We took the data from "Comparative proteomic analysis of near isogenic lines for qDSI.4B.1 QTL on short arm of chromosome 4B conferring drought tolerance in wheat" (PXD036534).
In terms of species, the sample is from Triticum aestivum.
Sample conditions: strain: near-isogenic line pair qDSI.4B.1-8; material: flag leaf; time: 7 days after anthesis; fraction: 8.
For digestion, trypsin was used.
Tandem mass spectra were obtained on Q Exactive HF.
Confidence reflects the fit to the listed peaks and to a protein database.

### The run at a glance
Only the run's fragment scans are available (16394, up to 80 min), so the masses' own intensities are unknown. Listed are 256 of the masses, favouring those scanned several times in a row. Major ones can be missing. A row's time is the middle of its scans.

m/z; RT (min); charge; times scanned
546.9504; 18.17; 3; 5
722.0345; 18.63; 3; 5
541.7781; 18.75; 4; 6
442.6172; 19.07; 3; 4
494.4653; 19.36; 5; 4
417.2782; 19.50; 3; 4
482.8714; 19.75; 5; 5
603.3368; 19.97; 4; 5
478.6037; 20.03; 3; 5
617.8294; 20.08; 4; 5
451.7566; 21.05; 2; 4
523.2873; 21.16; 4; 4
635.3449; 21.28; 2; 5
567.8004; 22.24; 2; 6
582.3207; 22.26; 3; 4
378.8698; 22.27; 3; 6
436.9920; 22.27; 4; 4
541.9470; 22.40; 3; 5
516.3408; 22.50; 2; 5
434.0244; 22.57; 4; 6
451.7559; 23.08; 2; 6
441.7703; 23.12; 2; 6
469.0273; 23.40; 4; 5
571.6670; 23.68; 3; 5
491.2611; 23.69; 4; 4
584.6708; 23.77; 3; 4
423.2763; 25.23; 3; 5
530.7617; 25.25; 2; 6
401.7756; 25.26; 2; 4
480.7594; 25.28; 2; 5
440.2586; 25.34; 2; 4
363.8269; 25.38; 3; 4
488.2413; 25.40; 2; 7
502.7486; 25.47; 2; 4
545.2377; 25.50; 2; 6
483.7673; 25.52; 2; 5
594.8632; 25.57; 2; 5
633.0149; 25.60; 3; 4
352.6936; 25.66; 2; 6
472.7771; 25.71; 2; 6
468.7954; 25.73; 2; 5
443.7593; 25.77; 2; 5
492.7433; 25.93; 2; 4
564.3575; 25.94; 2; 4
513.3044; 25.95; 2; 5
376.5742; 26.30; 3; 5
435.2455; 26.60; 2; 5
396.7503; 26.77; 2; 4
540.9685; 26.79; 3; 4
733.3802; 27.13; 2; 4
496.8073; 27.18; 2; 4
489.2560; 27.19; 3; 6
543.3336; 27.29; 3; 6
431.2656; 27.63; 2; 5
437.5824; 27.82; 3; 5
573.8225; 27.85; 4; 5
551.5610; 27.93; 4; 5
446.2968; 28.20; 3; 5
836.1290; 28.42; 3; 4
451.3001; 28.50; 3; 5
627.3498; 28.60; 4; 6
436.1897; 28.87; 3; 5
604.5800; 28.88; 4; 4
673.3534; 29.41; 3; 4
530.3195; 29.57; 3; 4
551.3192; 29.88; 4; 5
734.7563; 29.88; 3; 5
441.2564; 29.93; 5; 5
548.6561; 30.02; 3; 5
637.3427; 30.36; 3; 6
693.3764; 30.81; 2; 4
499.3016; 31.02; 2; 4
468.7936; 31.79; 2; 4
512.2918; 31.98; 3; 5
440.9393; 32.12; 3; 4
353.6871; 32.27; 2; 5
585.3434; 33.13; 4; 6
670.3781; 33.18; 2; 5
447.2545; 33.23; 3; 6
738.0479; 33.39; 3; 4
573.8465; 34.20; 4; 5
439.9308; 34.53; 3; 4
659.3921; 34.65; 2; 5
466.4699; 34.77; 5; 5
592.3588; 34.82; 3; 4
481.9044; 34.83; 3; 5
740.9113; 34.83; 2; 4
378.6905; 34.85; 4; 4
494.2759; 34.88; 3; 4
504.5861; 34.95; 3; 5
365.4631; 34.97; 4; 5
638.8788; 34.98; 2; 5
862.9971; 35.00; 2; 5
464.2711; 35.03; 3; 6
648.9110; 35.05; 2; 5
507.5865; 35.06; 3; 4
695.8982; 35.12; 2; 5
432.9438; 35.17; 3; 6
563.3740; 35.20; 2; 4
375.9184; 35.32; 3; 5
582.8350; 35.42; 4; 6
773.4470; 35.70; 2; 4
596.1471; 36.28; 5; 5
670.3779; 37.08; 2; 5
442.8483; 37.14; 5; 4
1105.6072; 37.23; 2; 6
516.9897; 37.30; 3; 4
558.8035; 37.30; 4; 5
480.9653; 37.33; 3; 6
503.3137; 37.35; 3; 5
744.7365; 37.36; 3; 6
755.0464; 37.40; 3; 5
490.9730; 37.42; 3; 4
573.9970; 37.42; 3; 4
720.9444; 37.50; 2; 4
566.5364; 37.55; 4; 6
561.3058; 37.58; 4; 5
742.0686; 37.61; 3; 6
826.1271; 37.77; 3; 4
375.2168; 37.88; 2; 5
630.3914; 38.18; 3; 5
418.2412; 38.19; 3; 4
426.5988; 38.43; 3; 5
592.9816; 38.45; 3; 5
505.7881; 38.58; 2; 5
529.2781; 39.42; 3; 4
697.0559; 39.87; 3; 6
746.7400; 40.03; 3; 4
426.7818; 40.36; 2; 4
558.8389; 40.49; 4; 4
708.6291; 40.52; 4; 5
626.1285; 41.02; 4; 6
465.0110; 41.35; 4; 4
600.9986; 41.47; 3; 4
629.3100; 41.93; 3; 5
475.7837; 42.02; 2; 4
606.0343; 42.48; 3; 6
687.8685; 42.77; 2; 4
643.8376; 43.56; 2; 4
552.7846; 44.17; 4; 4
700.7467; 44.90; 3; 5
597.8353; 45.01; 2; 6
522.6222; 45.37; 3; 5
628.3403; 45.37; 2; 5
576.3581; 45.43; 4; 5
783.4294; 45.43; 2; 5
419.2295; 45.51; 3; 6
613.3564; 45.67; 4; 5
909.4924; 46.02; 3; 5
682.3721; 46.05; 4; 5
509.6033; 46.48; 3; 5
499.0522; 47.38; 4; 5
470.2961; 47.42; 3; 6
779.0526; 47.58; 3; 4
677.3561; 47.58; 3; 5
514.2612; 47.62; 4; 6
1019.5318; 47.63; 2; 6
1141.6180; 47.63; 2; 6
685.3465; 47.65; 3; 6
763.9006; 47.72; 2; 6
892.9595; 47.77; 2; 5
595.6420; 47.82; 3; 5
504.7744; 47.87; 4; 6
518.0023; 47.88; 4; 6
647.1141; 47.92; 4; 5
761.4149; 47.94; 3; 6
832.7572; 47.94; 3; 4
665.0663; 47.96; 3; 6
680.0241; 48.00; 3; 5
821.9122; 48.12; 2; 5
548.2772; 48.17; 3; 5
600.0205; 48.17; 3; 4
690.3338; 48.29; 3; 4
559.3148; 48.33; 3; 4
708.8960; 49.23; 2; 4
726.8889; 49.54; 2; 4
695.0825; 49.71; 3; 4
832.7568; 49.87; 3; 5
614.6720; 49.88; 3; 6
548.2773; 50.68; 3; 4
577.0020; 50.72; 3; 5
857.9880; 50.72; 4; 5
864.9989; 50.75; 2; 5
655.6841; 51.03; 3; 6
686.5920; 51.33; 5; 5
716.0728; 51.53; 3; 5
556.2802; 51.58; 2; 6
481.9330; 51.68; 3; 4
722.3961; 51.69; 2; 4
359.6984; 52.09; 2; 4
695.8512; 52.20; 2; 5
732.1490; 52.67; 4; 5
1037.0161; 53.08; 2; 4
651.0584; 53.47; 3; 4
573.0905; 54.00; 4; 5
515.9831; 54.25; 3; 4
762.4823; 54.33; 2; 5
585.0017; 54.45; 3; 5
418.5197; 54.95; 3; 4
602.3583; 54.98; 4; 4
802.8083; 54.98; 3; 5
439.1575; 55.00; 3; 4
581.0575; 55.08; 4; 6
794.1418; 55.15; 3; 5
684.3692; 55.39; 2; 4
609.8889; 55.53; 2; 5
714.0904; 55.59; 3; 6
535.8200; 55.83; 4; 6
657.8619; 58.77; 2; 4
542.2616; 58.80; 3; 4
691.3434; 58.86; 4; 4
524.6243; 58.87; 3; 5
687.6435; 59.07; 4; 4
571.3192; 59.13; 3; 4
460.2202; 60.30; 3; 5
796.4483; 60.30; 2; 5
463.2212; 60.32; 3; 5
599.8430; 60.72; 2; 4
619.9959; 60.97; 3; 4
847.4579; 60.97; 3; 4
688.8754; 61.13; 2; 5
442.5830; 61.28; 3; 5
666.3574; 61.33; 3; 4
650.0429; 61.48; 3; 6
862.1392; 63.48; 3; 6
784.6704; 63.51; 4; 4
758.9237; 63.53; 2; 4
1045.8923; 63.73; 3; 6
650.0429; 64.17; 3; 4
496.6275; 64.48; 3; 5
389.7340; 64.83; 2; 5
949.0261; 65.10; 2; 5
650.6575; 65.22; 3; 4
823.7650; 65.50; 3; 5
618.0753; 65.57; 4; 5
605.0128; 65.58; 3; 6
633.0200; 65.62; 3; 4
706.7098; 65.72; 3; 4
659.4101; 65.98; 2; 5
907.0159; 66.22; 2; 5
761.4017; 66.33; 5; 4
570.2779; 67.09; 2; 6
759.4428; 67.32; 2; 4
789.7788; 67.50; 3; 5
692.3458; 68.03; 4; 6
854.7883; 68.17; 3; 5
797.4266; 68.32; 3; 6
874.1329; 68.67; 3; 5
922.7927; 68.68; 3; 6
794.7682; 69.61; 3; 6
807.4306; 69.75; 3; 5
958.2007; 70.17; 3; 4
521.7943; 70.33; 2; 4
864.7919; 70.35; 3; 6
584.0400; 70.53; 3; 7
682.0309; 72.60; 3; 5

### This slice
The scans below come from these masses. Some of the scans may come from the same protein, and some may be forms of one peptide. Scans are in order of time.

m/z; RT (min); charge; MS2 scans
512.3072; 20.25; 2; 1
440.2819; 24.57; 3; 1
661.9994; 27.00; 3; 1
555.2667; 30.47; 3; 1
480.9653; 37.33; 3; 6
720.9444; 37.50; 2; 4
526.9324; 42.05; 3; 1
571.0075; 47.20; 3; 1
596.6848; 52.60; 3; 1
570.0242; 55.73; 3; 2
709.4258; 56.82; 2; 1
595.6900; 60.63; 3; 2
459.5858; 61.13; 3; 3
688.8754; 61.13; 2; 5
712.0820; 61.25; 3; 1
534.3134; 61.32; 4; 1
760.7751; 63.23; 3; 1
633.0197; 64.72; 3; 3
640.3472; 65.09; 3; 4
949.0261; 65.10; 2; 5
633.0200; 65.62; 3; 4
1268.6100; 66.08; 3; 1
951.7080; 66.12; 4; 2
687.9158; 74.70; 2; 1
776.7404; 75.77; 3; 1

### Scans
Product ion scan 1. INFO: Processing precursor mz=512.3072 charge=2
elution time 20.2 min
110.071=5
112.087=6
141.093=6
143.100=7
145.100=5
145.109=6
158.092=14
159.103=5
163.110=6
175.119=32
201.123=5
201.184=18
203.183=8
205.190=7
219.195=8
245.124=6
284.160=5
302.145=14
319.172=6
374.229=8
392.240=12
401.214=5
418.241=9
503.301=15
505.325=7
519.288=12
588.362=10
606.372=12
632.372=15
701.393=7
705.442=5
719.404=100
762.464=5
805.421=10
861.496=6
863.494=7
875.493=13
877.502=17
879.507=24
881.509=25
Candidate: (itraq8)-SLTVGSR
Reliability: 99%
Next best: none
From: Catalase-1 (CAT1, Q43206)
Explained peaks:
m/z 112.087: immonium R-NH3
m/z 158.092: y1-NH3
m/z 175.119: y1
m/z 245.124: y2-NH3
m/z 302.145: y3-NH3
m/z 319.172: y3
m/z 392.240: b1
m/z 401.214: y4-NH3
m/z 418.241: y4
m/z 503.301: precursor-H2O 2+
m/z 505.325: b2
m/z 519.288: y5
m/z 588.362: b3-H2O
m/z 606.372: b3
m/z 632.372: y6
m/z 705.442: b4
m/z 762.464: b5

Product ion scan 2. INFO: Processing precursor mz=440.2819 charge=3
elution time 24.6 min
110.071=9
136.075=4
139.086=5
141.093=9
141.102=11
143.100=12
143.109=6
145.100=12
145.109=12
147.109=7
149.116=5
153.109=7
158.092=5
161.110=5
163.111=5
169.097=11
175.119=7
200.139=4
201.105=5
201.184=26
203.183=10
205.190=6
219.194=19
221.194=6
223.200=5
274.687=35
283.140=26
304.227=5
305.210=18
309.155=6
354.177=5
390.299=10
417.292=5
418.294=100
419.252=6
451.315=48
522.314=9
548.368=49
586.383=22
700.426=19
Candidate: (itraq8)-LPANAPK(itraq8)
Reliability: 98%
Next best: none
From: Catalase-1 (CAT1, Q43206)
Explained peaks:
m/z 141.102: int PA-CO
m/z 169.097: int PA
m/z 274.687: y2 2+
m/z 283.140: int PAN
m/z 305.210: intact tag
m/z 354.177: int PANA
m/z 390.299: a1
m/z 418.294: b1
m/z 451.315: y1
m/z 548.368: y2
m/z 586.383: b3
m/z 700.426: b4

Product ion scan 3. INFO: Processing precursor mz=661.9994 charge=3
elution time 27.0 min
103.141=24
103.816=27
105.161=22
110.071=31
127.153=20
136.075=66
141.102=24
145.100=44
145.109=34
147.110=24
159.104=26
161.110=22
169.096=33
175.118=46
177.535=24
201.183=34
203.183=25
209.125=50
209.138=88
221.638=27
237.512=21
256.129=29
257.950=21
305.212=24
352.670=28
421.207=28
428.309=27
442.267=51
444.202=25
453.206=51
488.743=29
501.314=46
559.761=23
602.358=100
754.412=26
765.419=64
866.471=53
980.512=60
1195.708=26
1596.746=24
Candidate: (itraq8)-HM(ox)DGSGVNTYTLVNR
Reliability: 99%
Next best: none
From: Catalase-1 (CAT1, Q43206)
Explained peaks:
m/z 110.071: immonium H
m/z 136.075: immonium Y
m/z 175.118: y1
m/z 221.638: b1 2+
m/z 305.212: intact tag
m/z 352.670: b3 2+
m/z 442.267: b1
m/z 444.202: b6-H2O 2+
m/z 453.206: b6 2+
m/z 501.314: y4
m/z 559.761: b8 2+
m/z 602.358: y5
m/z 765.419: y6
m/z 866.471: y7
m/z 980.512: y8
m/z 1596.746: b12

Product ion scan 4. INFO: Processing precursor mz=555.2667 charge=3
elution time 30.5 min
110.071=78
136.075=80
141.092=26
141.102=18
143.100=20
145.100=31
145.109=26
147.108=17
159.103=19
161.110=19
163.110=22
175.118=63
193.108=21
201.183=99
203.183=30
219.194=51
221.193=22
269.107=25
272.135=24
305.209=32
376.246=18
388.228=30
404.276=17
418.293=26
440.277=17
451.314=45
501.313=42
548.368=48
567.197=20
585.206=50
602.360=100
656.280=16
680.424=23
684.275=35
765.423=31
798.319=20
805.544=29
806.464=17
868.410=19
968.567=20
Relative to scan 3, the neutral mass is about 320.20 Da lighter. Recurring here: that scan's y1, y4, y5 and y6.
Candidate: HMDGSGVNTYTLVNR
Reliability: 99%
Next best: none
From: Catalase-1 (CAT1, Q43206)
Explained peaks:
m/z 110.071: immonium H
m/z 136.075: immonium Y
m/z 175.118: y1
m/z 269.107: b2
m/z 272.135: y2-NH3
m/z 388.228: y3
m/z 501.313: y4
m/z 567.197: b6-H2O
m/z 585.206: b6
m/z 602.360: y5
m/z 656.280: a7
m/z 684.275: b7
m/z 765.423: y6
m/z 798.319: b8

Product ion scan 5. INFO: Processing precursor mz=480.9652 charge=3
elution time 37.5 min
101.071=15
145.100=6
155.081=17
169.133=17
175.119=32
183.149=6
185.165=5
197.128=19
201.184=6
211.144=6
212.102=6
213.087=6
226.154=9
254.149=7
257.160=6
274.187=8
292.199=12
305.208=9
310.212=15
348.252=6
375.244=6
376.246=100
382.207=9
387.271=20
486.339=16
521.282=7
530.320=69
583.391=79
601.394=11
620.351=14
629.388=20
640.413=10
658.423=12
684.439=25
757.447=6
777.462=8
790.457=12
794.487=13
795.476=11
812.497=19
Candidate: (itraq8)-APGVQTPVIVR
Reliability: 99%
Next best: none
From: Catalase-1 (CAT1, Q43206) (or a close relative)
Explained peaks:
m/z 101.071: immonium Q
m/z 155.081: int PG
m/z 169.133: int PV-CO
m/z 175.119: y1
m/z 197.128: int PV
m/z 254.149: int PGV
m/z 257.160: y2-NH3
m/z 274.187: y2
m/z 292.199: y5 2+
m/z 310.212: int PVI
m/z 348.252: a1
m/z 376.246: b1
m/z 382.207: int PGVQ
m/z 387.271: y3
m/z 486.339: y4
m/z 530.320: b3
m/z 583.391: y5
m/z 601.394: a4
m/z 629.388: b4
m/z 684.439: y6
m/z 757.447: b5
m/z 794.487: y7-H2O
m/z 795.476: y7-NH3
m/z 812.497: y7

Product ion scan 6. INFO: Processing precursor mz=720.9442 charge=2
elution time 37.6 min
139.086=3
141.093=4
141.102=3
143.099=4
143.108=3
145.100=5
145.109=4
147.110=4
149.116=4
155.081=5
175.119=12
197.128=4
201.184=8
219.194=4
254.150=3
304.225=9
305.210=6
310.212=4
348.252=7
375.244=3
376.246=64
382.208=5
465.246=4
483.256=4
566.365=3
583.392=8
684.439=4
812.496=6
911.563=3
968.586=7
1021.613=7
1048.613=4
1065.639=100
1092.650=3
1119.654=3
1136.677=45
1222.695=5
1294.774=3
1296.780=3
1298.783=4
Same neutral mass as scan 5, at another charge and at about the same time. The peaks in common include scan 5's b1, y1, y5, y6 and y7.
Candidate: (itraq8)-APGVQTPVIVR
Reliability: 99%
Next best: none
From: Catalase-1 (CAT1, Q43206) (or a close relative)
Explained peaks:
m/z 155.081: int PG
m/z 175.119: y1
m/z 197.128: int PV
m/z 254.150: int PGV
m/z 305.210: intact tag
m/z 310.212: int PVI
m/z 348.252: a1
m/z 376.246: b1
m/z 382.208: int PGVQ
m/z 483.256: int PGVQT
m/z 566.365: y5-NH3
m/z 583.392: y5
m/z 684.439: y6
m/z 812.496: y7
m/z 911.563: y8
m/z 968.586: y9
m/z 1048.613: y10-NH3
m/z 1065.639: y10

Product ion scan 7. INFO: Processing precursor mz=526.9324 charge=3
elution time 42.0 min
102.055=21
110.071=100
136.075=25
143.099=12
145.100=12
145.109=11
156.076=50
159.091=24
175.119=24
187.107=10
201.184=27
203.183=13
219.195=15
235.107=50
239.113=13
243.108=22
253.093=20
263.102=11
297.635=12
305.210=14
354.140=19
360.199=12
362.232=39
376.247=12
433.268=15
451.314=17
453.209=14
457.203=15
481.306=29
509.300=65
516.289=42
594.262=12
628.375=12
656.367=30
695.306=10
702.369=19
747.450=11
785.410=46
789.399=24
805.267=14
Candidate: (itraq8)-GFFEVTHDVSH
Reliability: 99%
Next best: none
From: Catalase-1 (CAT1, Q43206)
Explained peaks:
m/z 102.055: immonium E
m/z 110.071: immonium H
m/z 156.076: y1
m/z 187.107: int VS
m/z 239.113: int TH
m/z 243.108: y2
m/z 253.093: int HD
m/z 297.635: y5 2+
m/z 305.210: intact tag
m/z 354.140: int THD
m/z 362.232: b1
m/z 453.209: y8-H2O 2+
m/z 457.203: y4
m/z 481.306: a2
m/z 509.300: b2
m/z 594.262: y5
m/z 628.375: a3
m/z 656.367: b3
m/z 695.306: y6
m/z 785.410: b4

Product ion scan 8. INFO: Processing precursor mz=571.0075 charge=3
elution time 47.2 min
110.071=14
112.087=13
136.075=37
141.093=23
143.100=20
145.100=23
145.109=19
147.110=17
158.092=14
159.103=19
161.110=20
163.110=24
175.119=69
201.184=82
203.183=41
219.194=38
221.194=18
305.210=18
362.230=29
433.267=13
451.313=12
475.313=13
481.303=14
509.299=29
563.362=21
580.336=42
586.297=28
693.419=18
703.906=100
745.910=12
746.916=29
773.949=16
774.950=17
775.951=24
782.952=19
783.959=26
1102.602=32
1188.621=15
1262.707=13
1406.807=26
Candidate: (itraq8)-GFAIK(itraq8)FYTR
Reliability: 99%
Next best: none
From: Catalase-1 (CAT1, Q43206)
Explained peaks:
m/z 112.087: immonium R-NH3
m/z 136.075: immonium Y
m/z 158.092: y1-NH3
m/z 175.119: y1
m/z 305.210: intact tag
m/z 362.230: b1
m/z 481.303: a2
m/z 509.299: b2
m/z 563.362: b5 2+
m/z 580.336: b3
m/z 586.297: y4
m/z 693.419: b4

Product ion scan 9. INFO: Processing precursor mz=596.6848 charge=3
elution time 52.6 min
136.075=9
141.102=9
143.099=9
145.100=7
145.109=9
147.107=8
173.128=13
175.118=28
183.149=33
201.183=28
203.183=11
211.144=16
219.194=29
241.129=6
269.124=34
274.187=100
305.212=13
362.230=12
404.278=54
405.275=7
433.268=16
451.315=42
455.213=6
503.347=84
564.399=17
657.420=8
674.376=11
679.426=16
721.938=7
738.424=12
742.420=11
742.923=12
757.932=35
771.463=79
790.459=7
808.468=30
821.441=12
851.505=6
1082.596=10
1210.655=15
Candidate: (itraq8)-GAPSGFVLPIRDVR
Reliability: 90%
Next best: none
From: Formate--tetrahydrofolate ligase (LOC123103922, A0A3B6KJA2)
Explained peaks:
m/z 175.118: y1
m/z 274.187: y2
m/z 305.212: intact tag
m/z 362.230: b1
m/z 405.275: a2
m/z 433.268: b2
m/z 674.376: b5
m/z 738.424: y6-NH3
m/z 757.932: b12 2+
m/z 821.441: b6
m/z 851.505: y7-NH3
Likely also present: (itraq8)-VVPGNPIEDIK(itraq8) (3+), giving y1 451.315, b2 503.347, y2 564.399, b4 657.420, y3 679.426, b5 771.463, y4 808.468

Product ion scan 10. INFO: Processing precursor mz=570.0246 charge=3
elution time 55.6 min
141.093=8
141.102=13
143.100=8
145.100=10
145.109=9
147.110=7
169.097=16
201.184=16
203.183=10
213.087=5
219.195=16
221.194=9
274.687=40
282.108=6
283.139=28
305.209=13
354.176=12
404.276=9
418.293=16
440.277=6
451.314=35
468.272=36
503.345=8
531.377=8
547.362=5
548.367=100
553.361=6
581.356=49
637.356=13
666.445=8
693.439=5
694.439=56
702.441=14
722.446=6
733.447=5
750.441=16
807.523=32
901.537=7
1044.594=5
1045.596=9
Compared with scan 2, this peptide measures about 389.23 Da heavier. Recurring here: that scan's y1, y2 and y2 2+. Moved by the same mass: scan 2's b1 to 807.523 (b4 here).
Candidate: (itraq8)-YLLLPANAPK(itraq8)
Reliability: 99%
Next best: none
From: Catalase-1 (CAT1, Q43206)
Explained peaks:
m/z 141.102: int PA-CO
m/z 169.097: int PA
m/z 274.687: y2 2+
m/z 283.139: int PAN
m/z 305.209: intact tag
m/z 354.176: int PANA
m/z 440.277: a1
m/z 451.314: y1
m/z 468.272: b1
m/z 548.367: y2
m/z 553.361: a2
m/z 581.356: b2
m/z 666.445: a3
m/z 694.439: b3
m/z 733.447: y4
m/z 807.523: b4
m/z 901.537: y6

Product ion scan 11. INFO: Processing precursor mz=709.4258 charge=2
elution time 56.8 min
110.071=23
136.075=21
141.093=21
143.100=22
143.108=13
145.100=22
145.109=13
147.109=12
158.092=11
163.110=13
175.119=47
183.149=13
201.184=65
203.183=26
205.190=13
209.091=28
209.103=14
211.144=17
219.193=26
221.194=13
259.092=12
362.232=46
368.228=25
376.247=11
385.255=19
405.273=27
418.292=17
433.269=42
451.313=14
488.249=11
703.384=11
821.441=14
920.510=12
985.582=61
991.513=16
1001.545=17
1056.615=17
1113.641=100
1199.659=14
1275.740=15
Against scan 9, the neutral mass is about 370.20 Da lighter. Recurring here: that scan's b1, b2, b6 and y1.
Candidate: (itraq8)-GAPSGFVLPIR
Reliability: 99%
Next best: none
From: Formate--tetrahydrofolate ligase (LOC123103922, A0A3B6KJA2)
Explained peaks:
m/z 158.092: y1-NH3
m/z 175.119: y1
m/z 362.232: b1
m/z 368.228: y3-NH3
m/z 385.255: y3
m/z 405.273: a2
m/z 433.269: b2
m/z 488.249: int PSGFV
m/z 821.441: b6
m/z 920.510: b7
m/z 985.582: y9
m/z 1056.615: y10

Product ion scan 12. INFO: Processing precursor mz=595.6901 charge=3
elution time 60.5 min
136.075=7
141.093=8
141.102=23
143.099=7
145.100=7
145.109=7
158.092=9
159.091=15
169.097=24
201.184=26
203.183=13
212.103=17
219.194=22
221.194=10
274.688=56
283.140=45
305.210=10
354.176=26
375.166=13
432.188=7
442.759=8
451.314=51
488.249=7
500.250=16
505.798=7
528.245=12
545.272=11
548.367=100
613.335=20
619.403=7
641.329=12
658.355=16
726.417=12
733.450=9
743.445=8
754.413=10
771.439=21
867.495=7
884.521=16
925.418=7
Compared with scan 10, the neutral mass is about 77.00 Da heavier. The peaks in common include that scan's y1, y2, y2 2+ and y4. Moved by the same mass: that scan's b1 to 545.272 (b5 here), b2 to 658.355 (b6 here), b3 to 771.439 (b7 here), b4 to 884.521 (b8 here).
Candidate: LGPNYLLLPANAPK(itraq8)
Reliability: 99%
Next best: none
From: Catalase-1 (CAT1, Q43206)
Explained peaks:
m/z 136.075: immonium Y
m/z 141.102: int PA-CO
m/z 169.097: int PA
m/z 212.103: int PN
m/z 274.688: y2 2+
m/z 283.140: int PAN
m/z 305.210: intact tag
m/z 354.176: int PANA
m/z 375.166: int PNY
m/z 432.188: int GPNY
m/z 442.759: y6-NH3 2+
m/z 451.314: y1
m/z 488.249: int PNYL
m/z 528.245: b5-NH3
m/z 545.272: b5
m/z 548.367: y2
m/z 619.403: y3
m/z 641.329: b6-NH3
m/z 658.355: b6
m/z 733.450: y4
m/z 743.445: a7
m/z 754.413: b7-NH3
m/z 771.439: b7
m/z 867.495: b8-NH3
m/z 884.521: b8

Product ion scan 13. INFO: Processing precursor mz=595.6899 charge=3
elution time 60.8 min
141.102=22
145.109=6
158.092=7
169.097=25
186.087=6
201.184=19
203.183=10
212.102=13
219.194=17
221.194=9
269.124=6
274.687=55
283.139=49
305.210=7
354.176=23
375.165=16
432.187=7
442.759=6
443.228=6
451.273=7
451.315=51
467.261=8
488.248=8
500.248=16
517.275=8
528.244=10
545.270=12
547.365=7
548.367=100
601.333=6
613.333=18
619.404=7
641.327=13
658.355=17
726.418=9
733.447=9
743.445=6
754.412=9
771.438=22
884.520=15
The same precursor as scan 12 and at about the same time. Shared peaks include scan 12's b6, b7, b8, y1, y2, y2 2+, y3 and y4.
Candidate: LGPNYLLLPANAPK(itraq8)
Reliability: 99%
Next best: none
From: Catalase-1 (CAT1, Q43206)
Explained peaks:
m/z 141.102: int PA-CO
m/z 158.092: int AN-CO
m/z 169.097: int PA
m/z 186.087: int AN
m/z 212.102: int PN
m/z 269.124: int GPN
m/z 274.687: y2 2+
m/z 283.139: int PAN
m/z 305.210: intact tag
m/z 354.176: int PANA
m/z 375.165: int PNY
m/z 432.187: int GPNY
m/z 442.759: y6-NH3 2+
m/z 451.273: y6 2+
m/z 451.315: y1
m/z 488.248: int PNYL
m/z 517.275: a5
m/z 528.244: b5-NH3
m/z 545.270: b5
m/z 548.367: y2
m/z 601.333: int PNYLL
m/z 619.404: y3
m/z 641.327: b6-NH3
m/z 658.355: b6
m/z 733.447: y4
m/z 743.445: a7
m/z 754.412: b7-NH3
m/z 771.438: b7
m/z 884.520: b8

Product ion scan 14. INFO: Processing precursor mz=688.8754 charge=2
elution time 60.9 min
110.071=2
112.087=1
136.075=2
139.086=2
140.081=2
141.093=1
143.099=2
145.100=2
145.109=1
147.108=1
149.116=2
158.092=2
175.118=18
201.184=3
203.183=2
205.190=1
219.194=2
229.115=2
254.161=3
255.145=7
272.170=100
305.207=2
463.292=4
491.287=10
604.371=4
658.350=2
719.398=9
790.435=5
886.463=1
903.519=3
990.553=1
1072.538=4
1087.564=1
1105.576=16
Candidate: (itraq8)-WIDALSDPR
Reliability: 99%
Next best: none
From: Catalase-1 (CAT1, Q43206)
Explained peaks:
m/z 112.087: immonium R-NH3
m/z 158.092: y1-NH3
m/z 175.118: y1
m/z 229.115: int ID
m/z 254.161: y2-H2O
m/z 255.145: y2-NH3
m/z 272.170: y2
m/z 463.292: a1
m/z 491.287: b1
m/z 604.371: b2
m/z 658.350: y6
m/z 719.398: b3
m/z 790.435: b4
m/z 886.463: y8
m/z 903.519: b5
m/z 990.553: b6
m/z 1087.564: b7-H2O
m/z 1105.576: b7

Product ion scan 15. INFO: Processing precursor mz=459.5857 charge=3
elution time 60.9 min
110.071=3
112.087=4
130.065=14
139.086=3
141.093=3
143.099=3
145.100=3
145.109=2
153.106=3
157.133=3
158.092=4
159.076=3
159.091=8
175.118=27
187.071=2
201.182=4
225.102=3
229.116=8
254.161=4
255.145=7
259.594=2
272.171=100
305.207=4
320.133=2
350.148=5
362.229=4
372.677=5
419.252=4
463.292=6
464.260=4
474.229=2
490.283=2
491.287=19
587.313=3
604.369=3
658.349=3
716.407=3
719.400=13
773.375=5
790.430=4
The same neutral mass as scan 14, in a different charge state and at about the same time. Shared peaks include that scan's b1, b2, b3, b4, y1, y2 and y6.
Candidate: (itraq8)-WIDALSDPR
Reliability: 99%
Next best: none
From: Catalase-1 (CAT1, Q43206)
Explained peaks:
m/z 112.087: immonium R-NH3
m/z 158.092: y1-NH3
m/z 159.076: int DA-CO
m/z 159.091: immonium W
m/z 175.118: y1
m/z 187.071: int DA
m/z 229.116: int ID
m/z 254.161: y2-H2O
m/z 255.145: y2-NH3
m/z 272.171: y2
m/z 463.292: a1
m/z 474.229: y4
m/z 491.287: b1
m/z 587.313: y5
m/z 604.369: b2
m/z 658.349: y6
m/z 719.400: b3
m/z 773.375: y7
m/z 790.430: b4

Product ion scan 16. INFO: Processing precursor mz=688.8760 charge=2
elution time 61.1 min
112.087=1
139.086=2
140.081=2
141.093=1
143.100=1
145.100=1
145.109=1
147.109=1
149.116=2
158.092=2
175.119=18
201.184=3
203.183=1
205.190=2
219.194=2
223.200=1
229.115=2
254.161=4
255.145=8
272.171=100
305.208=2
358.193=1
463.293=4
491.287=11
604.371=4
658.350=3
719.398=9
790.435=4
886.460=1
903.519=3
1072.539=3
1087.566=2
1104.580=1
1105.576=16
The same precursor as scan 14 and at about the same time. The peaks in common include that scan's b3, b4, b5, b7, y1, y2, y6 and y8.
Candidate: (itraq8)-WIDALSDPR
Reliability: 99%
Next best: none
From: Catalase-1 (CAT1, Q43206)
Explained peaks:
m/z 112.087: immonium R-NH3
m/z 158.092: y1-NH3
m/z 175.119: y1
m/z 229.115: int ID
m/z 254.161: y2-H2O
m/z 255.145: y2-NH3
m/z 272.171: y2
m/z 463.293: a1
m/z 491.287: b1
m/z 604.371: b2
m/z 658.350: y6
m/z 719.398: b3
m/z 790.435: b4
m/z 886.460: y8
m/z 903.519: b5
m/z 1087.566: b7-H2O
m/z 1105.576: b7

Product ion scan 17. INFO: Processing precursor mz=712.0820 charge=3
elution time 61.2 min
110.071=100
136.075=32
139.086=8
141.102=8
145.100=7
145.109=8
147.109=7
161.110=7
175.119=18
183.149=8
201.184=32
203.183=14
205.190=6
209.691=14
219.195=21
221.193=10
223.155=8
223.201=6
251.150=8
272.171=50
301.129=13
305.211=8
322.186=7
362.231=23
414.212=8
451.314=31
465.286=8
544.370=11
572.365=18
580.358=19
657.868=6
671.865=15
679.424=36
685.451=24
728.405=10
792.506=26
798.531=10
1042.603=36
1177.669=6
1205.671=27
Candidate: (itraq8)-GPILLEDYHLVEK(itraq8)
Reliability: 99%
Next best: none
From: Catalase-1 (CAT1, Q43206)
Explained peaks:
m/z 110.071: immonium H
m/z 136.075: immonium Y
m/z 223.155: int HL-CO
m/z 251.150: int HL
m/z 301.129: int YH
m/z 305.211: intact tag
m/z 362.231: b1
m/z 414.212: int YHL
m/z 451.314: y1
m/z 465.286: y5 2+
m/z 544.370: a3
m/z 572.365: b3
m/z 580.358: y2
m/z 671.865: b9 2+
m/z 679.424: y3
m/z 685.451: b4
m/z 728.405: b10 2+
m/z 792.506: y4
m/z 798.531: b5
m/z 1042.603: b7
m/z 1177.669: a8
m/z 1205.671: b8

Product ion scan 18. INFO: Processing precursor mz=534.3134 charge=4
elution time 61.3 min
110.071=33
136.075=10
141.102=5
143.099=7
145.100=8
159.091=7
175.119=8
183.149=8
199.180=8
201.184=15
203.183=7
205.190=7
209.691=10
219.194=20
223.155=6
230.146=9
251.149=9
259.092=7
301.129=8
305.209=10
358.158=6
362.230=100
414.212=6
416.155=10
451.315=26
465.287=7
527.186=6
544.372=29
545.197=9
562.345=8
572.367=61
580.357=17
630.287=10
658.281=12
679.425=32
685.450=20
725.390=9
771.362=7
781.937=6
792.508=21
The same neutral mass as scan 17, at another charge and at about the same time. Recurring here: scan 17's b1, b3, b4, y1, y2, y3, y4 and y5 2+.
Candidate: (itraq8)-GPILLEDYHLVEK(itraq8)
Reliability: 99%
Next best: none
From: Catalase-1 (CAT1, Q43206)
Explained peaks:
m/z 110.071: immonium H
m/z 136.075: immonium Y
m/z 223.155: int HL-CO
m/z 251.149: int HL
m/z 301.129: int YH
m/z 305.209: intact tag
m/z 358.158: int LED
m/z 362.230: b1
m/z 414.212: int YHL
m/z 416.155: int DYH
m/z 451.315: y1
m/z 465.287: y5 2+
m/z 544.372: a3
m/z 545.197: int EDYH
m/z 562.345: y2-H2O
m/z 572.367: b3
m/z 580.357: y2
m/z 679.425: y3
m/z 685.450: b4
m/z 725.390: y9 2+
m/z 781.937: y10 2+
m/z 792.508: y4

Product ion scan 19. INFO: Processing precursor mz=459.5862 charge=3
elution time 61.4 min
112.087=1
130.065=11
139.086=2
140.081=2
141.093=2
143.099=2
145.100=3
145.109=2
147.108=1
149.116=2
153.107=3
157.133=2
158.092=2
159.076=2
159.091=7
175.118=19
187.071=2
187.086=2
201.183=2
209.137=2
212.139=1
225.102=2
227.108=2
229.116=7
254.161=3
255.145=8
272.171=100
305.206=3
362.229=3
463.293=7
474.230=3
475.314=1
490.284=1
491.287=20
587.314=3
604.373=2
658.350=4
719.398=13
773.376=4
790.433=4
The same neutral mass as scan 14, in a different charge state. The peaks in common include scan 14's b1, b2, b3, b4, y1, y2 and y6.
Candidate: (itraq8)-WIDALSDPR
Reliability: 99%
Next best: none
From: Catalase-1 (CAT1, Q43206)
Explained peaks:
m/z 112.087: immonium R-NH3
m/z 158.092: y1-NH3
m/z 159.076: int DA-CO
m/z 159.091: immonium W
m/z 175.118: y1
m/z 187.071: int DA
m/z 229.116: int ID
m/z 254.161: y2-H2O
m/z 255.145: y2-NH3
m/z 272.171: y2
m/z 463.293: a1
m/z 474.230: y4
m/z 491.287: b1
m/z 587.314: y5
m/z 604.373: b2
m/z 658.350: y6
m/z 719.398: b3
m/z 773.376: y7
m/z 790.433: b4

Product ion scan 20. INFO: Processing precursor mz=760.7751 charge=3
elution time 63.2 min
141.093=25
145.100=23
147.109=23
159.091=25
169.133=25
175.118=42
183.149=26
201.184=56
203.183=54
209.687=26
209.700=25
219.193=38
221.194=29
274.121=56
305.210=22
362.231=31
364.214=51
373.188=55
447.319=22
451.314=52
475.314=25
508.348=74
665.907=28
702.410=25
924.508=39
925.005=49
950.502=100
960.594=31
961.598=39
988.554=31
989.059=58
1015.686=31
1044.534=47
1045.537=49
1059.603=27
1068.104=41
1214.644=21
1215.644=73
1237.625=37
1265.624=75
Candidate: (ac)-AGIGPIRQDWEPIVVRK(itraq8)
Reliability: 60%
Next best: anything else - 40%
From: HTH cro/C1-type domain-containing protein (CAMPLR22A2D_LOCUS3875, A0A3B6B2V4), if the peptide is right
Explained peaks:
m/z 159.091: immonium W
m/z 305.210: intact tag
m/z 451.314: y1
m/z 508.348: y6 2+
m/z 665.907: y8 2+
m/z 950.502: b9
m/z 1015.686: y6
m/z 1237.625: a11
m/z 1265.624: b11

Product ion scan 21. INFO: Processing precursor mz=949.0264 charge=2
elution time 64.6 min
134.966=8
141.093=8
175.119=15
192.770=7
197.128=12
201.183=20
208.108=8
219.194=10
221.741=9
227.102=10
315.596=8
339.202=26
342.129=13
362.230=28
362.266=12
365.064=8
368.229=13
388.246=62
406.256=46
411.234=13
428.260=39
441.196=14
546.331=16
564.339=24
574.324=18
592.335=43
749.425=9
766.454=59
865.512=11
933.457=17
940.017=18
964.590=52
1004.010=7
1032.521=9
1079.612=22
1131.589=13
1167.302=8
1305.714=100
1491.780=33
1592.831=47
Candidate: (itraq8)-TWPEDVVPLQPVGR
Reliability: 99%
Next best: none
From: Catalase-1 (CAT1, Q43206)
Explained peaks:
m/z 175.119: y1
m/z 197.128: int VP
m/z 227.102: int PE
m/z 339.202: int PLQ
m/z 342.129: int PED
m/z 406.256: b1
m/z 411.234: y4-NH3
m/z 428.260: y4
m/z 441.196: int PEDV
m/z 564.339: a2
m/z 574.324: b2-H2O
m/z 592.335: b2
m/z 749.425: y7-NH3
m/z 766.454: y7
m/z 865.512: y8
m/z 933.457: b5
m/z 940.017: precursor-H2O 2+
m/z 964.590: y9
m/z 1032.521: b6
m/z 1079.612: y10
m/z 1131.589: b7
m/z 1305.714: y12
m/z 1491.780: y13

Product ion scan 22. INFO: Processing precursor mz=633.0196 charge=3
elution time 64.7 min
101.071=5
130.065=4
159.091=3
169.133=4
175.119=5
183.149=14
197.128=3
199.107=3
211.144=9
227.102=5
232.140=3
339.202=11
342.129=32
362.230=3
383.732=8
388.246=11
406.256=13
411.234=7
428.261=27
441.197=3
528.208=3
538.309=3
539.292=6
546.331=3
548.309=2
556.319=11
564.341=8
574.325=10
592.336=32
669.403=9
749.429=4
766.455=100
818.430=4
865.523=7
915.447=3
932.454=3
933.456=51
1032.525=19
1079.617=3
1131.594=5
Same neutral mass as scan 21, at another charge and at about the same time. Shared peaks include that scan's b5, b6, b7, y1, y4, y7, y8 and y10.
Candidate: (itraq8)-TWPEDVVPLQPVGR
Reliability: 99%
Next best: none
From: Catalase-1 (CAT1, Q43206)
Explained peaks:
m/z 101.071: immonium Q
m/z 159.091: immonium W
m/z 169.133: int VP-CO
m/z 175.119: y1
m/z 183.149: int PL-CO
m/z 197.128: int VP
m/z 199.107: int PE-CO
m/z 211.144: int PL
m/z 227.102: int PE
m/z 232.140: y2
m/z 339.202: int PLQ
m/z 342.129: int PED
m/z 383.732: y7 2+
m/z 406.256: b1
m/z 411.234: y4-NH3
m/z 428.261: y4
m/z 441.197: int PEDV
m/z 528.208: int WPED
m/z 539.292: y5-NH3
m/z 556.319: y5
m/z 564.341: a2
m/z 574.325: b2-H2O
m/z 592.336: b2
m/z 669.403: y6
m/z 749.429: y7-NH3
m/z 766.455: y7
m/z 818.430: b4
m/z 865.523: y8
m/z 915.447: b5-H2O
m/z 933.456: b5
m/z 1032.525: b6
m/z 1079.617: y10
m/z 1131.594: b7

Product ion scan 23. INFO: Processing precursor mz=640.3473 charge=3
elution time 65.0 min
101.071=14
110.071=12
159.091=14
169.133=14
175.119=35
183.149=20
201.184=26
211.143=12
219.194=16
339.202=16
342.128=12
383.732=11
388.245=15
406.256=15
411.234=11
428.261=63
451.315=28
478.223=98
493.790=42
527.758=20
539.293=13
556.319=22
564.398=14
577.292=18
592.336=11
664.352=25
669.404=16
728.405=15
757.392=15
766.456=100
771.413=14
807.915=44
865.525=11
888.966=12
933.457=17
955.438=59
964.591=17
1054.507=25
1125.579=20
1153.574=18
Against scan 21, the neutral mass is about 21.98 Da heavier. Recurring here: scan 21's b1, b2, y1, y4, y7, y8 and y9. Moved by the same mass: scan 21's b5 to 955.438, b6 to 1054.507, b7 to 1153.574.
Candidate: (itraq8)-TWPEDVVPLQPVGR + a sodium ion in place of a proton (+21.982 Da) (site open)
Reliability: 90%
Next best: none
From: Catalase-1 (CAT1, Q43206)
Explained peaks:
m/z 101.071: immonium Q
m/z 159.091: immonium W
m/z 175.119: y1
m/z 183.149: int PL-CO
m/z 211.143: int PL
m/z 339.202: int PLQ
m/z 383.732: y7 2+
m/z 406.256: b1
m/z 411.234: y4-NH3
m/z 428.261: y4
m/z 539.293: y5-NH3
m/z 556.319: y5
m/z 592.336: b2
m/z 664.352: y12 2+
m/z 669.404: y6
m/z 757.392: y13 2+
m/z 766.456: y7
m/z 865.525: y8
m/z 955.438: b5
m/z 964.591: y9
m/z 1054.507: b6
m/z 1125.579: a7
m/z 1153.574: b7

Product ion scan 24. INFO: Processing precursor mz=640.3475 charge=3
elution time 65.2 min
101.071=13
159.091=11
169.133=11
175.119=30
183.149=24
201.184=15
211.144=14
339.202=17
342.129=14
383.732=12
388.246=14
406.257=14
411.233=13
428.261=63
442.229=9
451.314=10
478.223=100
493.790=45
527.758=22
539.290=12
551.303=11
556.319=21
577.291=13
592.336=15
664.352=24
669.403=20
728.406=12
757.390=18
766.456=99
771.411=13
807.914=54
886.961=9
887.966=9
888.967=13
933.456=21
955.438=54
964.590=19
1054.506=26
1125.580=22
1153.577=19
Same precursor as scan 23 and at about the same time. A modification may sit on another residue here, which would move the fragments between the two sites. Recurring here: that scan's y4, y5, y6, y7, y7 2+, y9, y12 2+ and y13 2+.
Candidate: (itraq8)-TWPEDVVPLQPVGR with a sodium ion in place of a proton (+21.982 Da) (unlocalised)
Reliability: 90%
Next best: none
From: Catalase-1 (CAT1, Q43206)
Explained peaks:
m/z 101.071: immonium Q
m/z 159.091: immonium W
m/z 175.119: y1
m/z 183.149: int PL-CO
m/z 211.144: int PL
m/z 339.202: int PLQ
m/z 383.732: y7 2+
m/z 406.257: b1
m/z 411.233: y4-NH3
m/z 428.261: y4
m/z 539.290: y5-NH3
m/z 556.319: y5
m/z 592.336: b2
m/z 664.352: y12 2+
m/z 669.403: y6
m/z 757.390: y13 2+
m/z 766.456: y7
m/z 955.438: b5
m/z 964.590: y9
m/z 1054.506: b6
m/z 1125.580: a7
m/z 1153.577: b7

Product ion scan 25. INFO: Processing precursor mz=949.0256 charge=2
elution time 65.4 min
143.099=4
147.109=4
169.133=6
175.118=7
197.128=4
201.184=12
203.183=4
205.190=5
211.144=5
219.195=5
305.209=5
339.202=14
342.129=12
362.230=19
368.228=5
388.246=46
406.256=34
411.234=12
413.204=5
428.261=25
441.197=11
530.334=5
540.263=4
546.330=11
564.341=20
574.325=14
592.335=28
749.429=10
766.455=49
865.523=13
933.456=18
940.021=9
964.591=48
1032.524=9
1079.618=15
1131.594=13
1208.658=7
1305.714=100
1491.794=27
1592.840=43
Same neutral mass as scan 22, at another charge. The peaks in common include that scan's b5, b6, b7, y1, y4, y7, y8 and y10.
Candidate: (itraq8)-TWPEDVVPLQPVGR
Reliability: 99%
Next best: none
From: Catalase-1 (CAT1, Q43206)
Explained peaks:
m/z 169.133: int VP-CO
m/z 175.118: y1
m/z 197.128: int VP
m/z 211.144: int PL
m/z 305.209: intact tag
m/z 339.202: int PLQ
m/z 342.129: int PED
m/z 406.256: b1
m/z 411.234: y4-NH3
m/z 428.261: y4
m/z 441.197: int PEDV
m/z 540.263: int PEDVV
m/z 564.341: a2
m/z 574.325: b2-H2O
m/z 592.335: b2
m/z 749.429: y7-NH3
m/z 766.455: y7
m/z 865.523: y8
m/z 933.456: b5
m/z 940.021: precursor-H2O 2+
m/z 964.591: y9
m/z 1032.524: b6
m/z 1079.618: y10
m/z 1131.594: b7
m/z 1208.658: y11
m/z 1305.714: y12
m/z 1491.794: y13

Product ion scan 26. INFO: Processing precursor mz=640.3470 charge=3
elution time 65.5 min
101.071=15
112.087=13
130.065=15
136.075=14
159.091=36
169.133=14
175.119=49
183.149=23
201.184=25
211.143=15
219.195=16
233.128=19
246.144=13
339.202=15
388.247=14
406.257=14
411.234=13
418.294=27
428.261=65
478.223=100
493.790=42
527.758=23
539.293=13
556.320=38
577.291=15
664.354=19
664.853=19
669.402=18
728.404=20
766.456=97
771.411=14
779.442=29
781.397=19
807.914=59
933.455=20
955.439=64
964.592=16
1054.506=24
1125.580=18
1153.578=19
Same precursor as scan 23. Recurring here: that scan's b7, y1, y4, y5, y6, y7, y9 and y12 2+.
Candidate: (itraq8)-TWPEDVVPLQPVGR with a sodium ion in place of a proton (+21.982 Da) (unlocalised)
Reliability: 90%
Next best: none
From: Catalase-1 (CAT1, Q43206)
Explained peaks:
m/z 101.071: immonium Q
m/z 112.087: immonium R-NH3
m/z 159.091: immonium W
m/z 175.119: y1
m/z 183.149: int PL-CO
m/z 211.143: int PL
m/z 339.202: int PLQ
m/z 406.257: b1
m/z 411.234: y4-NH3
m/z 428.261: y4
m/z 539.293: y5-NH3
m/z 556.320: y5
m/z 664.354: y12 2+
m/z 664.853: y12 2+ isotope
m/z 669.402: y6
m/z 766.456: y7
m/z 955.439: b5
m/z 964.592: y9
m/z 1054.506: b6
m/z 1125.580: a7
m/z 1153.578: b7

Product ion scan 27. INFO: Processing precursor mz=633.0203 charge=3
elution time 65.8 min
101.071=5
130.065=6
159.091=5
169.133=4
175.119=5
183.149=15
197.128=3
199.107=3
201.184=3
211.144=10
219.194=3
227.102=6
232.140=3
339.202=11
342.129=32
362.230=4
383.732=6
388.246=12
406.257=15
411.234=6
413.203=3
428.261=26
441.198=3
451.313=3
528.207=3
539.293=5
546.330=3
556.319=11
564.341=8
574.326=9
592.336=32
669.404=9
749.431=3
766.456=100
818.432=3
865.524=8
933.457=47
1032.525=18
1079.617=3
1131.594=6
The same neutral mass as scan 21, at another charge. Recurring here: that scan's b5, b6, b7, y1, y4, y7, y8 and y10.
Candidate: (itraq8)-TWPEDVVPLQPVGR
Reliability: 99%
Next best: none
From: Catalase-1 (CAT1, Q43206)
Explained peaks:
m/z 101.071: immonium Q
m/z 159.091: immonium W
m/z 169.133: int VP-CO
m/z 175.119: y1
m/z 183.149: int PL-CO
m/z 197.128: int VP
m/z 199.107: int PE-CO
m/z 211.144: int PL
m/z 227.102: int PE
m/z 232.140: y2
m/z 339.202: int PLQ
m/z 342.129: int PED
m/z 383.732: y7 2+
m/z 406.257: b1
m/z 411.234: y4-NH3
m/z 428.261: y4
m/z 441.198: int PEDV
m/z 528.207: int WPED
m/z 539.293: y5-NH3
m/z 556.319: y5
m/z 564.341: a2
m/z 574.326: b2-H2O
m/z 592.336: b2
m/z 669.404: y6
m/z 749.431: y7-NH3
m/z 766.456: y7
m/z 818.432: b4
m/z 865.524: y8
m/z 933.457: b5
m/z 1032.525: b6
m/z 1079.617: y10
m/z 1131.594: b7

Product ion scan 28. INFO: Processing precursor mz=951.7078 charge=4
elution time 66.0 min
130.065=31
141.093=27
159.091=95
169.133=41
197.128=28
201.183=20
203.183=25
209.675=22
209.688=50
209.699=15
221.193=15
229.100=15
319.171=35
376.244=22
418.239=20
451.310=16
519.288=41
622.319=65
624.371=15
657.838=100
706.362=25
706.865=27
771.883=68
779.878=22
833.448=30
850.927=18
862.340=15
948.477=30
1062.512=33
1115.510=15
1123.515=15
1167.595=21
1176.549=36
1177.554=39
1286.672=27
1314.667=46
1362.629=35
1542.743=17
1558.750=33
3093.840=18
Compared with scan 1, the neutral mass is about 2780.20 Da heavier. Recurring here: scan 1's y3, y4 and y5.
Candidate: (itraq8)-YRPSSSFNAPMWSTNSGAPVWNNDNSLTVGSR
Reliability: 90%
Next best: none
From: Catalase-1 (CAT1, Q43206)
Explained peaks:
m/z 159.091: immonium W
m/z 169.133: int PV-CO
m/z 197.128: int PV
m/z 229.100: int PM
m/z 319.171: y3
m/z 418.239: y4
m/z 519.288: y5
m/z 622.319: b8 2+
m/z 624.371: b2
m/z 657.838: b9 2+
m/z 706.362: b10 2+
m/z 706.865: b10 2+ isotope
m/z 771.883: b11 2+
m/z 779.878: y14 2+
m/z 833.448: y8
m/z 948.477: y9
m/z 1062.512: y10
m/z 1123.515: b18 2+
m/z 1176.549: y11
m/z 1177.554: y11 isotope
m/z 1286.672: a9
m/z 1314.667: b9
m/z 1362.629: y12
m/z 1542.743: b11
m/z 1558.750: y14

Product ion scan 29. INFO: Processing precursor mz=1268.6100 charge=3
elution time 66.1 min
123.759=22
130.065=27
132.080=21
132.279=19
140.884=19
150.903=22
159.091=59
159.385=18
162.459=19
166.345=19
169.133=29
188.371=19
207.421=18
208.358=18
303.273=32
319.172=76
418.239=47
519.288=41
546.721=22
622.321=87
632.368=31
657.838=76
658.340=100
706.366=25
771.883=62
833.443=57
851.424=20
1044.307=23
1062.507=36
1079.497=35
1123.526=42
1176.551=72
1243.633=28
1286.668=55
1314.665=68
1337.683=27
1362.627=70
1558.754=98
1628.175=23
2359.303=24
The same neutral mass as scan 28, at another charge and at about the same time. Recurring here: scan 28's y3, y4, y5, y8, y10, y11, y12 and y14.
Candidate: (itraq8)-YRPSSSFNAPMWSTNSGAPVWNNDNSLTVGSR
Reliability: 90%
Next best: none
From: Catalase-1 (CAT1, Q43206)
Explained peaks:
m/z 159.091: immonium W
m/z 319.172: y3
m/z 418.239: y4
m/z 519.288: y5
m/z 622.321: b8 2+
m/z 632.368: y6
m/z 657.838: b9 2+
m/z 658.340: b9 2+ isotope
m/z 706.366: b10 2+
m/z 771.883: b11 2+
m/z 833.443: y8
m/z 1062.507: y10
m/z 1079.497: b17-NH3 2+
m/z 1123.526: b18 2+
m/z 1176.551: y11
m/z 1243.633: b8
m/z 1286.668: a9
m/z 1314.665: b9
m/z 1362.627: y12
m/z 1558.754: y14

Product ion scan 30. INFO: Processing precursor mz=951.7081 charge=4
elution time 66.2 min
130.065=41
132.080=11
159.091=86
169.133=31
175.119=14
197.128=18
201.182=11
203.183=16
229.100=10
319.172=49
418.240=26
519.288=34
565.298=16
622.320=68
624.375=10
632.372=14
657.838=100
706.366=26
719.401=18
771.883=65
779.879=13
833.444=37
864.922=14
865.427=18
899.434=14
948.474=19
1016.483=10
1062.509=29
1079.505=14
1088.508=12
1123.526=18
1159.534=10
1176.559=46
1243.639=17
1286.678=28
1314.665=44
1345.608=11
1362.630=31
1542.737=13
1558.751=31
Same precursor as scan 28 and at about the same time. Recurring here: scan 28's y5, y8, y9, y10, y11, y12, y14 and y14 2+.
Candidate: (itraq8)-YRPSSSFNAPMWSTNSGAPVWNNDNSLTVGSR
Reliability: 99%
Next best: none
From: Catalase-1 (CAT1, Q43206)
Explained peaks:
m/z 159.091: immonium W
m/z 169.133: int PV-CO
m/z 175.119: y1
m/z 197.128: int PV
m/z 229.100: int PM
m/z 319.172: y3
m/z 418.240: y4
m/z 519.288: y5
m/z 565.298: b7 2+
m/z 622.320: b8 2+
m/z 624.375: b2
m/z 632.372: y6
m/z 657.838: b9 2+
m/z 706.366: b10 2+
m/z 719.401: y7
m/z 771.883: b11 2+
m/z 779.879: y14 2+
m/z 833.444: y8
m/z 864.922: b12 2+
m/z 865.427: b12 2+ isotope
m/z 899.434: b13-H2O 2+
m/z 948.474: y9
m/z 1062.509: y10
m/z 1079.505: b17-NH3 2+
m/z 1123.526: b18 2+
m/z 1159.534: y11-NH3
m/z 1176.559: y11
m/z 1243.639: b8
m/z 1286.678: a9
m/z 1314.665: b9
m/z 1345.608: y12-NH3
m/z 1362.630: y12
m/z 1558.751: y14

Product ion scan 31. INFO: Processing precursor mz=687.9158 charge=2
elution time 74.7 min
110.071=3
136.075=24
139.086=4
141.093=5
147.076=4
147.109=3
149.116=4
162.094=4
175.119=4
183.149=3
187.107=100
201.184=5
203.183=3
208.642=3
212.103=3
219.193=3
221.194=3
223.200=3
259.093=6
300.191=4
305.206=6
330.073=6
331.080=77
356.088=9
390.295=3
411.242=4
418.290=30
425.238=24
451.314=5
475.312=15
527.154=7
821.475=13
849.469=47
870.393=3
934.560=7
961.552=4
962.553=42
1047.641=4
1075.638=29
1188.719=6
Candidate: (itraq8)-LGPNYLLLPA
Reliability: 99%
Next best: none
From: Catalase-1 (CAT1, Q43206)
Explained peaks:
m/z 136.075: immonium Y
m/z 187.107: y2
m/z 212.103: int PN
m/z 300.191: y3
m/z 390.295: a1
m/z 418.290: b1
m/z 475.312: b2
m/z 821.475: a5
m/z 849.469: b5
m/z 934.560: a6
m/z 962.553: b6
m/z 1047.641: a7
m/z 1075.638: b7
m/z 1188.719: b8

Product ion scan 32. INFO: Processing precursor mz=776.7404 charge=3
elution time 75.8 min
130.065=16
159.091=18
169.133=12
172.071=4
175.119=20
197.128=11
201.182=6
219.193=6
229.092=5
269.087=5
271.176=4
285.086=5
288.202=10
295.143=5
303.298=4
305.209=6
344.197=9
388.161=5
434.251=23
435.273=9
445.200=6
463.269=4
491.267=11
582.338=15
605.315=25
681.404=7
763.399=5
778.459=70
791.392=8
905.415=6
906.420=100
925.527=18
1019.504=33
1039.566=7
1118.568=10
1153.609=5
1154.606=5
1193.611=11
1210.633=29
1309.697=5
Candidate: (itraq8)-EGNWDLVGNNFPVFFIR
Reliability: 99%
Next best: none
From: Catalase-1 (CAT1, Q43206)
Explained peaks:
m/z 159.091: immonium W
m/z 169.133: int PV-CO
m/z 172.071: int GN
m/z 175.119: y1
m/z 197.128: int PV
m/z 229.092: int NN
m/z 271.176: y2-NH3
m/z 288.202: y2
m/z 295.143: int FF
m/z 305.209: intact tag
m/z 344.197: int FPV
m/z 434.251: b1
m/z 435.273: y3
m/z 463.269: y7 2+
m/z 491.267: b2
m/z 582.338: y4
m/z 605.315: b3
m/z 681.404: y5
m/z 763.399: a4
m/z 778.459: y6
m/z 791.392: b4
m/z 906.420: b5
m/z 925.527: y7
m/z 1019.504: b6
m/z 1039.566: y8
m/z 1118.568: b7
m/z 1153.609: y9
m/z 1154.606: y9 isotope
m/z 1193.611: y10-NH3
m/z 1210.633: y10
m/z 1309.697: y11

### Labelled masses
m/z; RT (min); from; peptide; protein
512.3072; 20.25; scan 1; (itraq8)-SLTVGSR; CAT1
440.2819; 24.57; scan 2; (itraq8)-LPANAPK(itraq8); CAT1
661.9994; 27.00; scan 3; (itraq8)-HM(ox)DGSGVNTYTLVNR; CAT1
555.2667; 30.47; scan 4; HMDGSGVNTYTLVNR; CAT1
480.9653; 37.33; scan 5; (itraq8)-APGVQTPVIVR; CAT1 (or a close relative)
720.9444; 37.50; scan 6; (itraq8)-APGVQTPVIVR; CAT1 (or a close relative)
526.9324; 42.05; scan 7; (itraq8)-GFFEVTHDVSH; CAT1
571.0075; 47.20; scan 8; (itraq8)-GFAIK(itraq8)FYTR; CAT1
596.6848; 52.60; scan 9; (itraq8)-GAPSGFVLPIRDVR; Formate--tetrahydrofolate ligase (A0A3B6KJA2)
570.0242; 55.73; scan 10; (itraq8)-YLLLPANAPK(itraq8); CAT1
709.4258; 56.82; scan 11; (itraq8)-GAPSGFVLPIR; Formate--tetrahydrofolate ligase (A0A3B6KJA2)
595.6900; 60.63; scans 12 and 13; LGPNYLLLPANAPK(itraq8); CAT1
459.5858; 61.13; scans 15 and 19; (itraq8)-WIDALSDPR; CAT1
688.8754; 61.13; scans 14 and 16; (itraq8)-WIDALSDPR; CAT1
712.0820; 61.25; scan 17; (itraq8)-GPILLEDYHLVEK(itraq8); CAT1
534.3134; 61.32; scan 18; (itraq8)-GPILLEDYHLVEK(itraq8); CAT1
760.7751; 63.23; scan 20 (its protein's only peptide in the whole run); (ac)-AGIGPIRQDWEPIVVRK(itraq8) (uncertain); HTH cro/C1-type domain-containing protein (A0A3B6B2V4), if the peptide is right (rests on one peptide)
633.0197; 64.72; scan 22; (itraq8)-TWPEDVVPLQPVGR; CAT1
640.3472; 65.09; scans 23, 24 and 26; (itraq8)-TWPEDVVPLQPVGR + a sodium ion in place of a proton (+21.982 Da) (site open); CAT1
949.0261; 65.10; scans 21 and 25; (itraq8)-TWPEDVVPLQPVGR; CAT1
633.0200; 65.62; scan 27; (itraq8)-TWPEDVVPLQPVGR; CAT1
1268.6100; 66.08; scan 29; (itraq8)-YRPSSSFNAPMWSTNSGAPVWNNDNSLTVGSR; CAT1
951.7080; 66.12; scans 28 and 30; (itraq8)-YRPSSSFNAPMWSTNSGAPVWNNDNSLTVGSR; CAT1
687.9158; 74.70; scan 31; (itraq8)-LGPNYLLLPA; CAT1
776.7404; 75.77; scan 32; (itraq8)-EGNWDLVGNNFPVFFIR; CAT1

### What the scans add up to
- Scans 1, 2, 3, 4, 5, 6, 7, 8, 10, 12, 13, 14, 15, 16, 17, 18, 19, 21, 22, 23, 24, 25, 26, 27, 28, 29, 30, 31 and 32: 14 peptides of Catalase-1 (CAT1, Q43206). These scans cover residues 6-50, 73-83, 92-102, 121-146, 201-215, 292-305, 356-369 and 450-458 of its 492 residues. 1 of the peptides could also come from a close relative.
- Scans 9 and 11: 2 peptides of Formate--tetrahydrofolate ligase (LOC123103922, A0A3B6KJA2). These scans cover residues 654-667 of its 710 residues.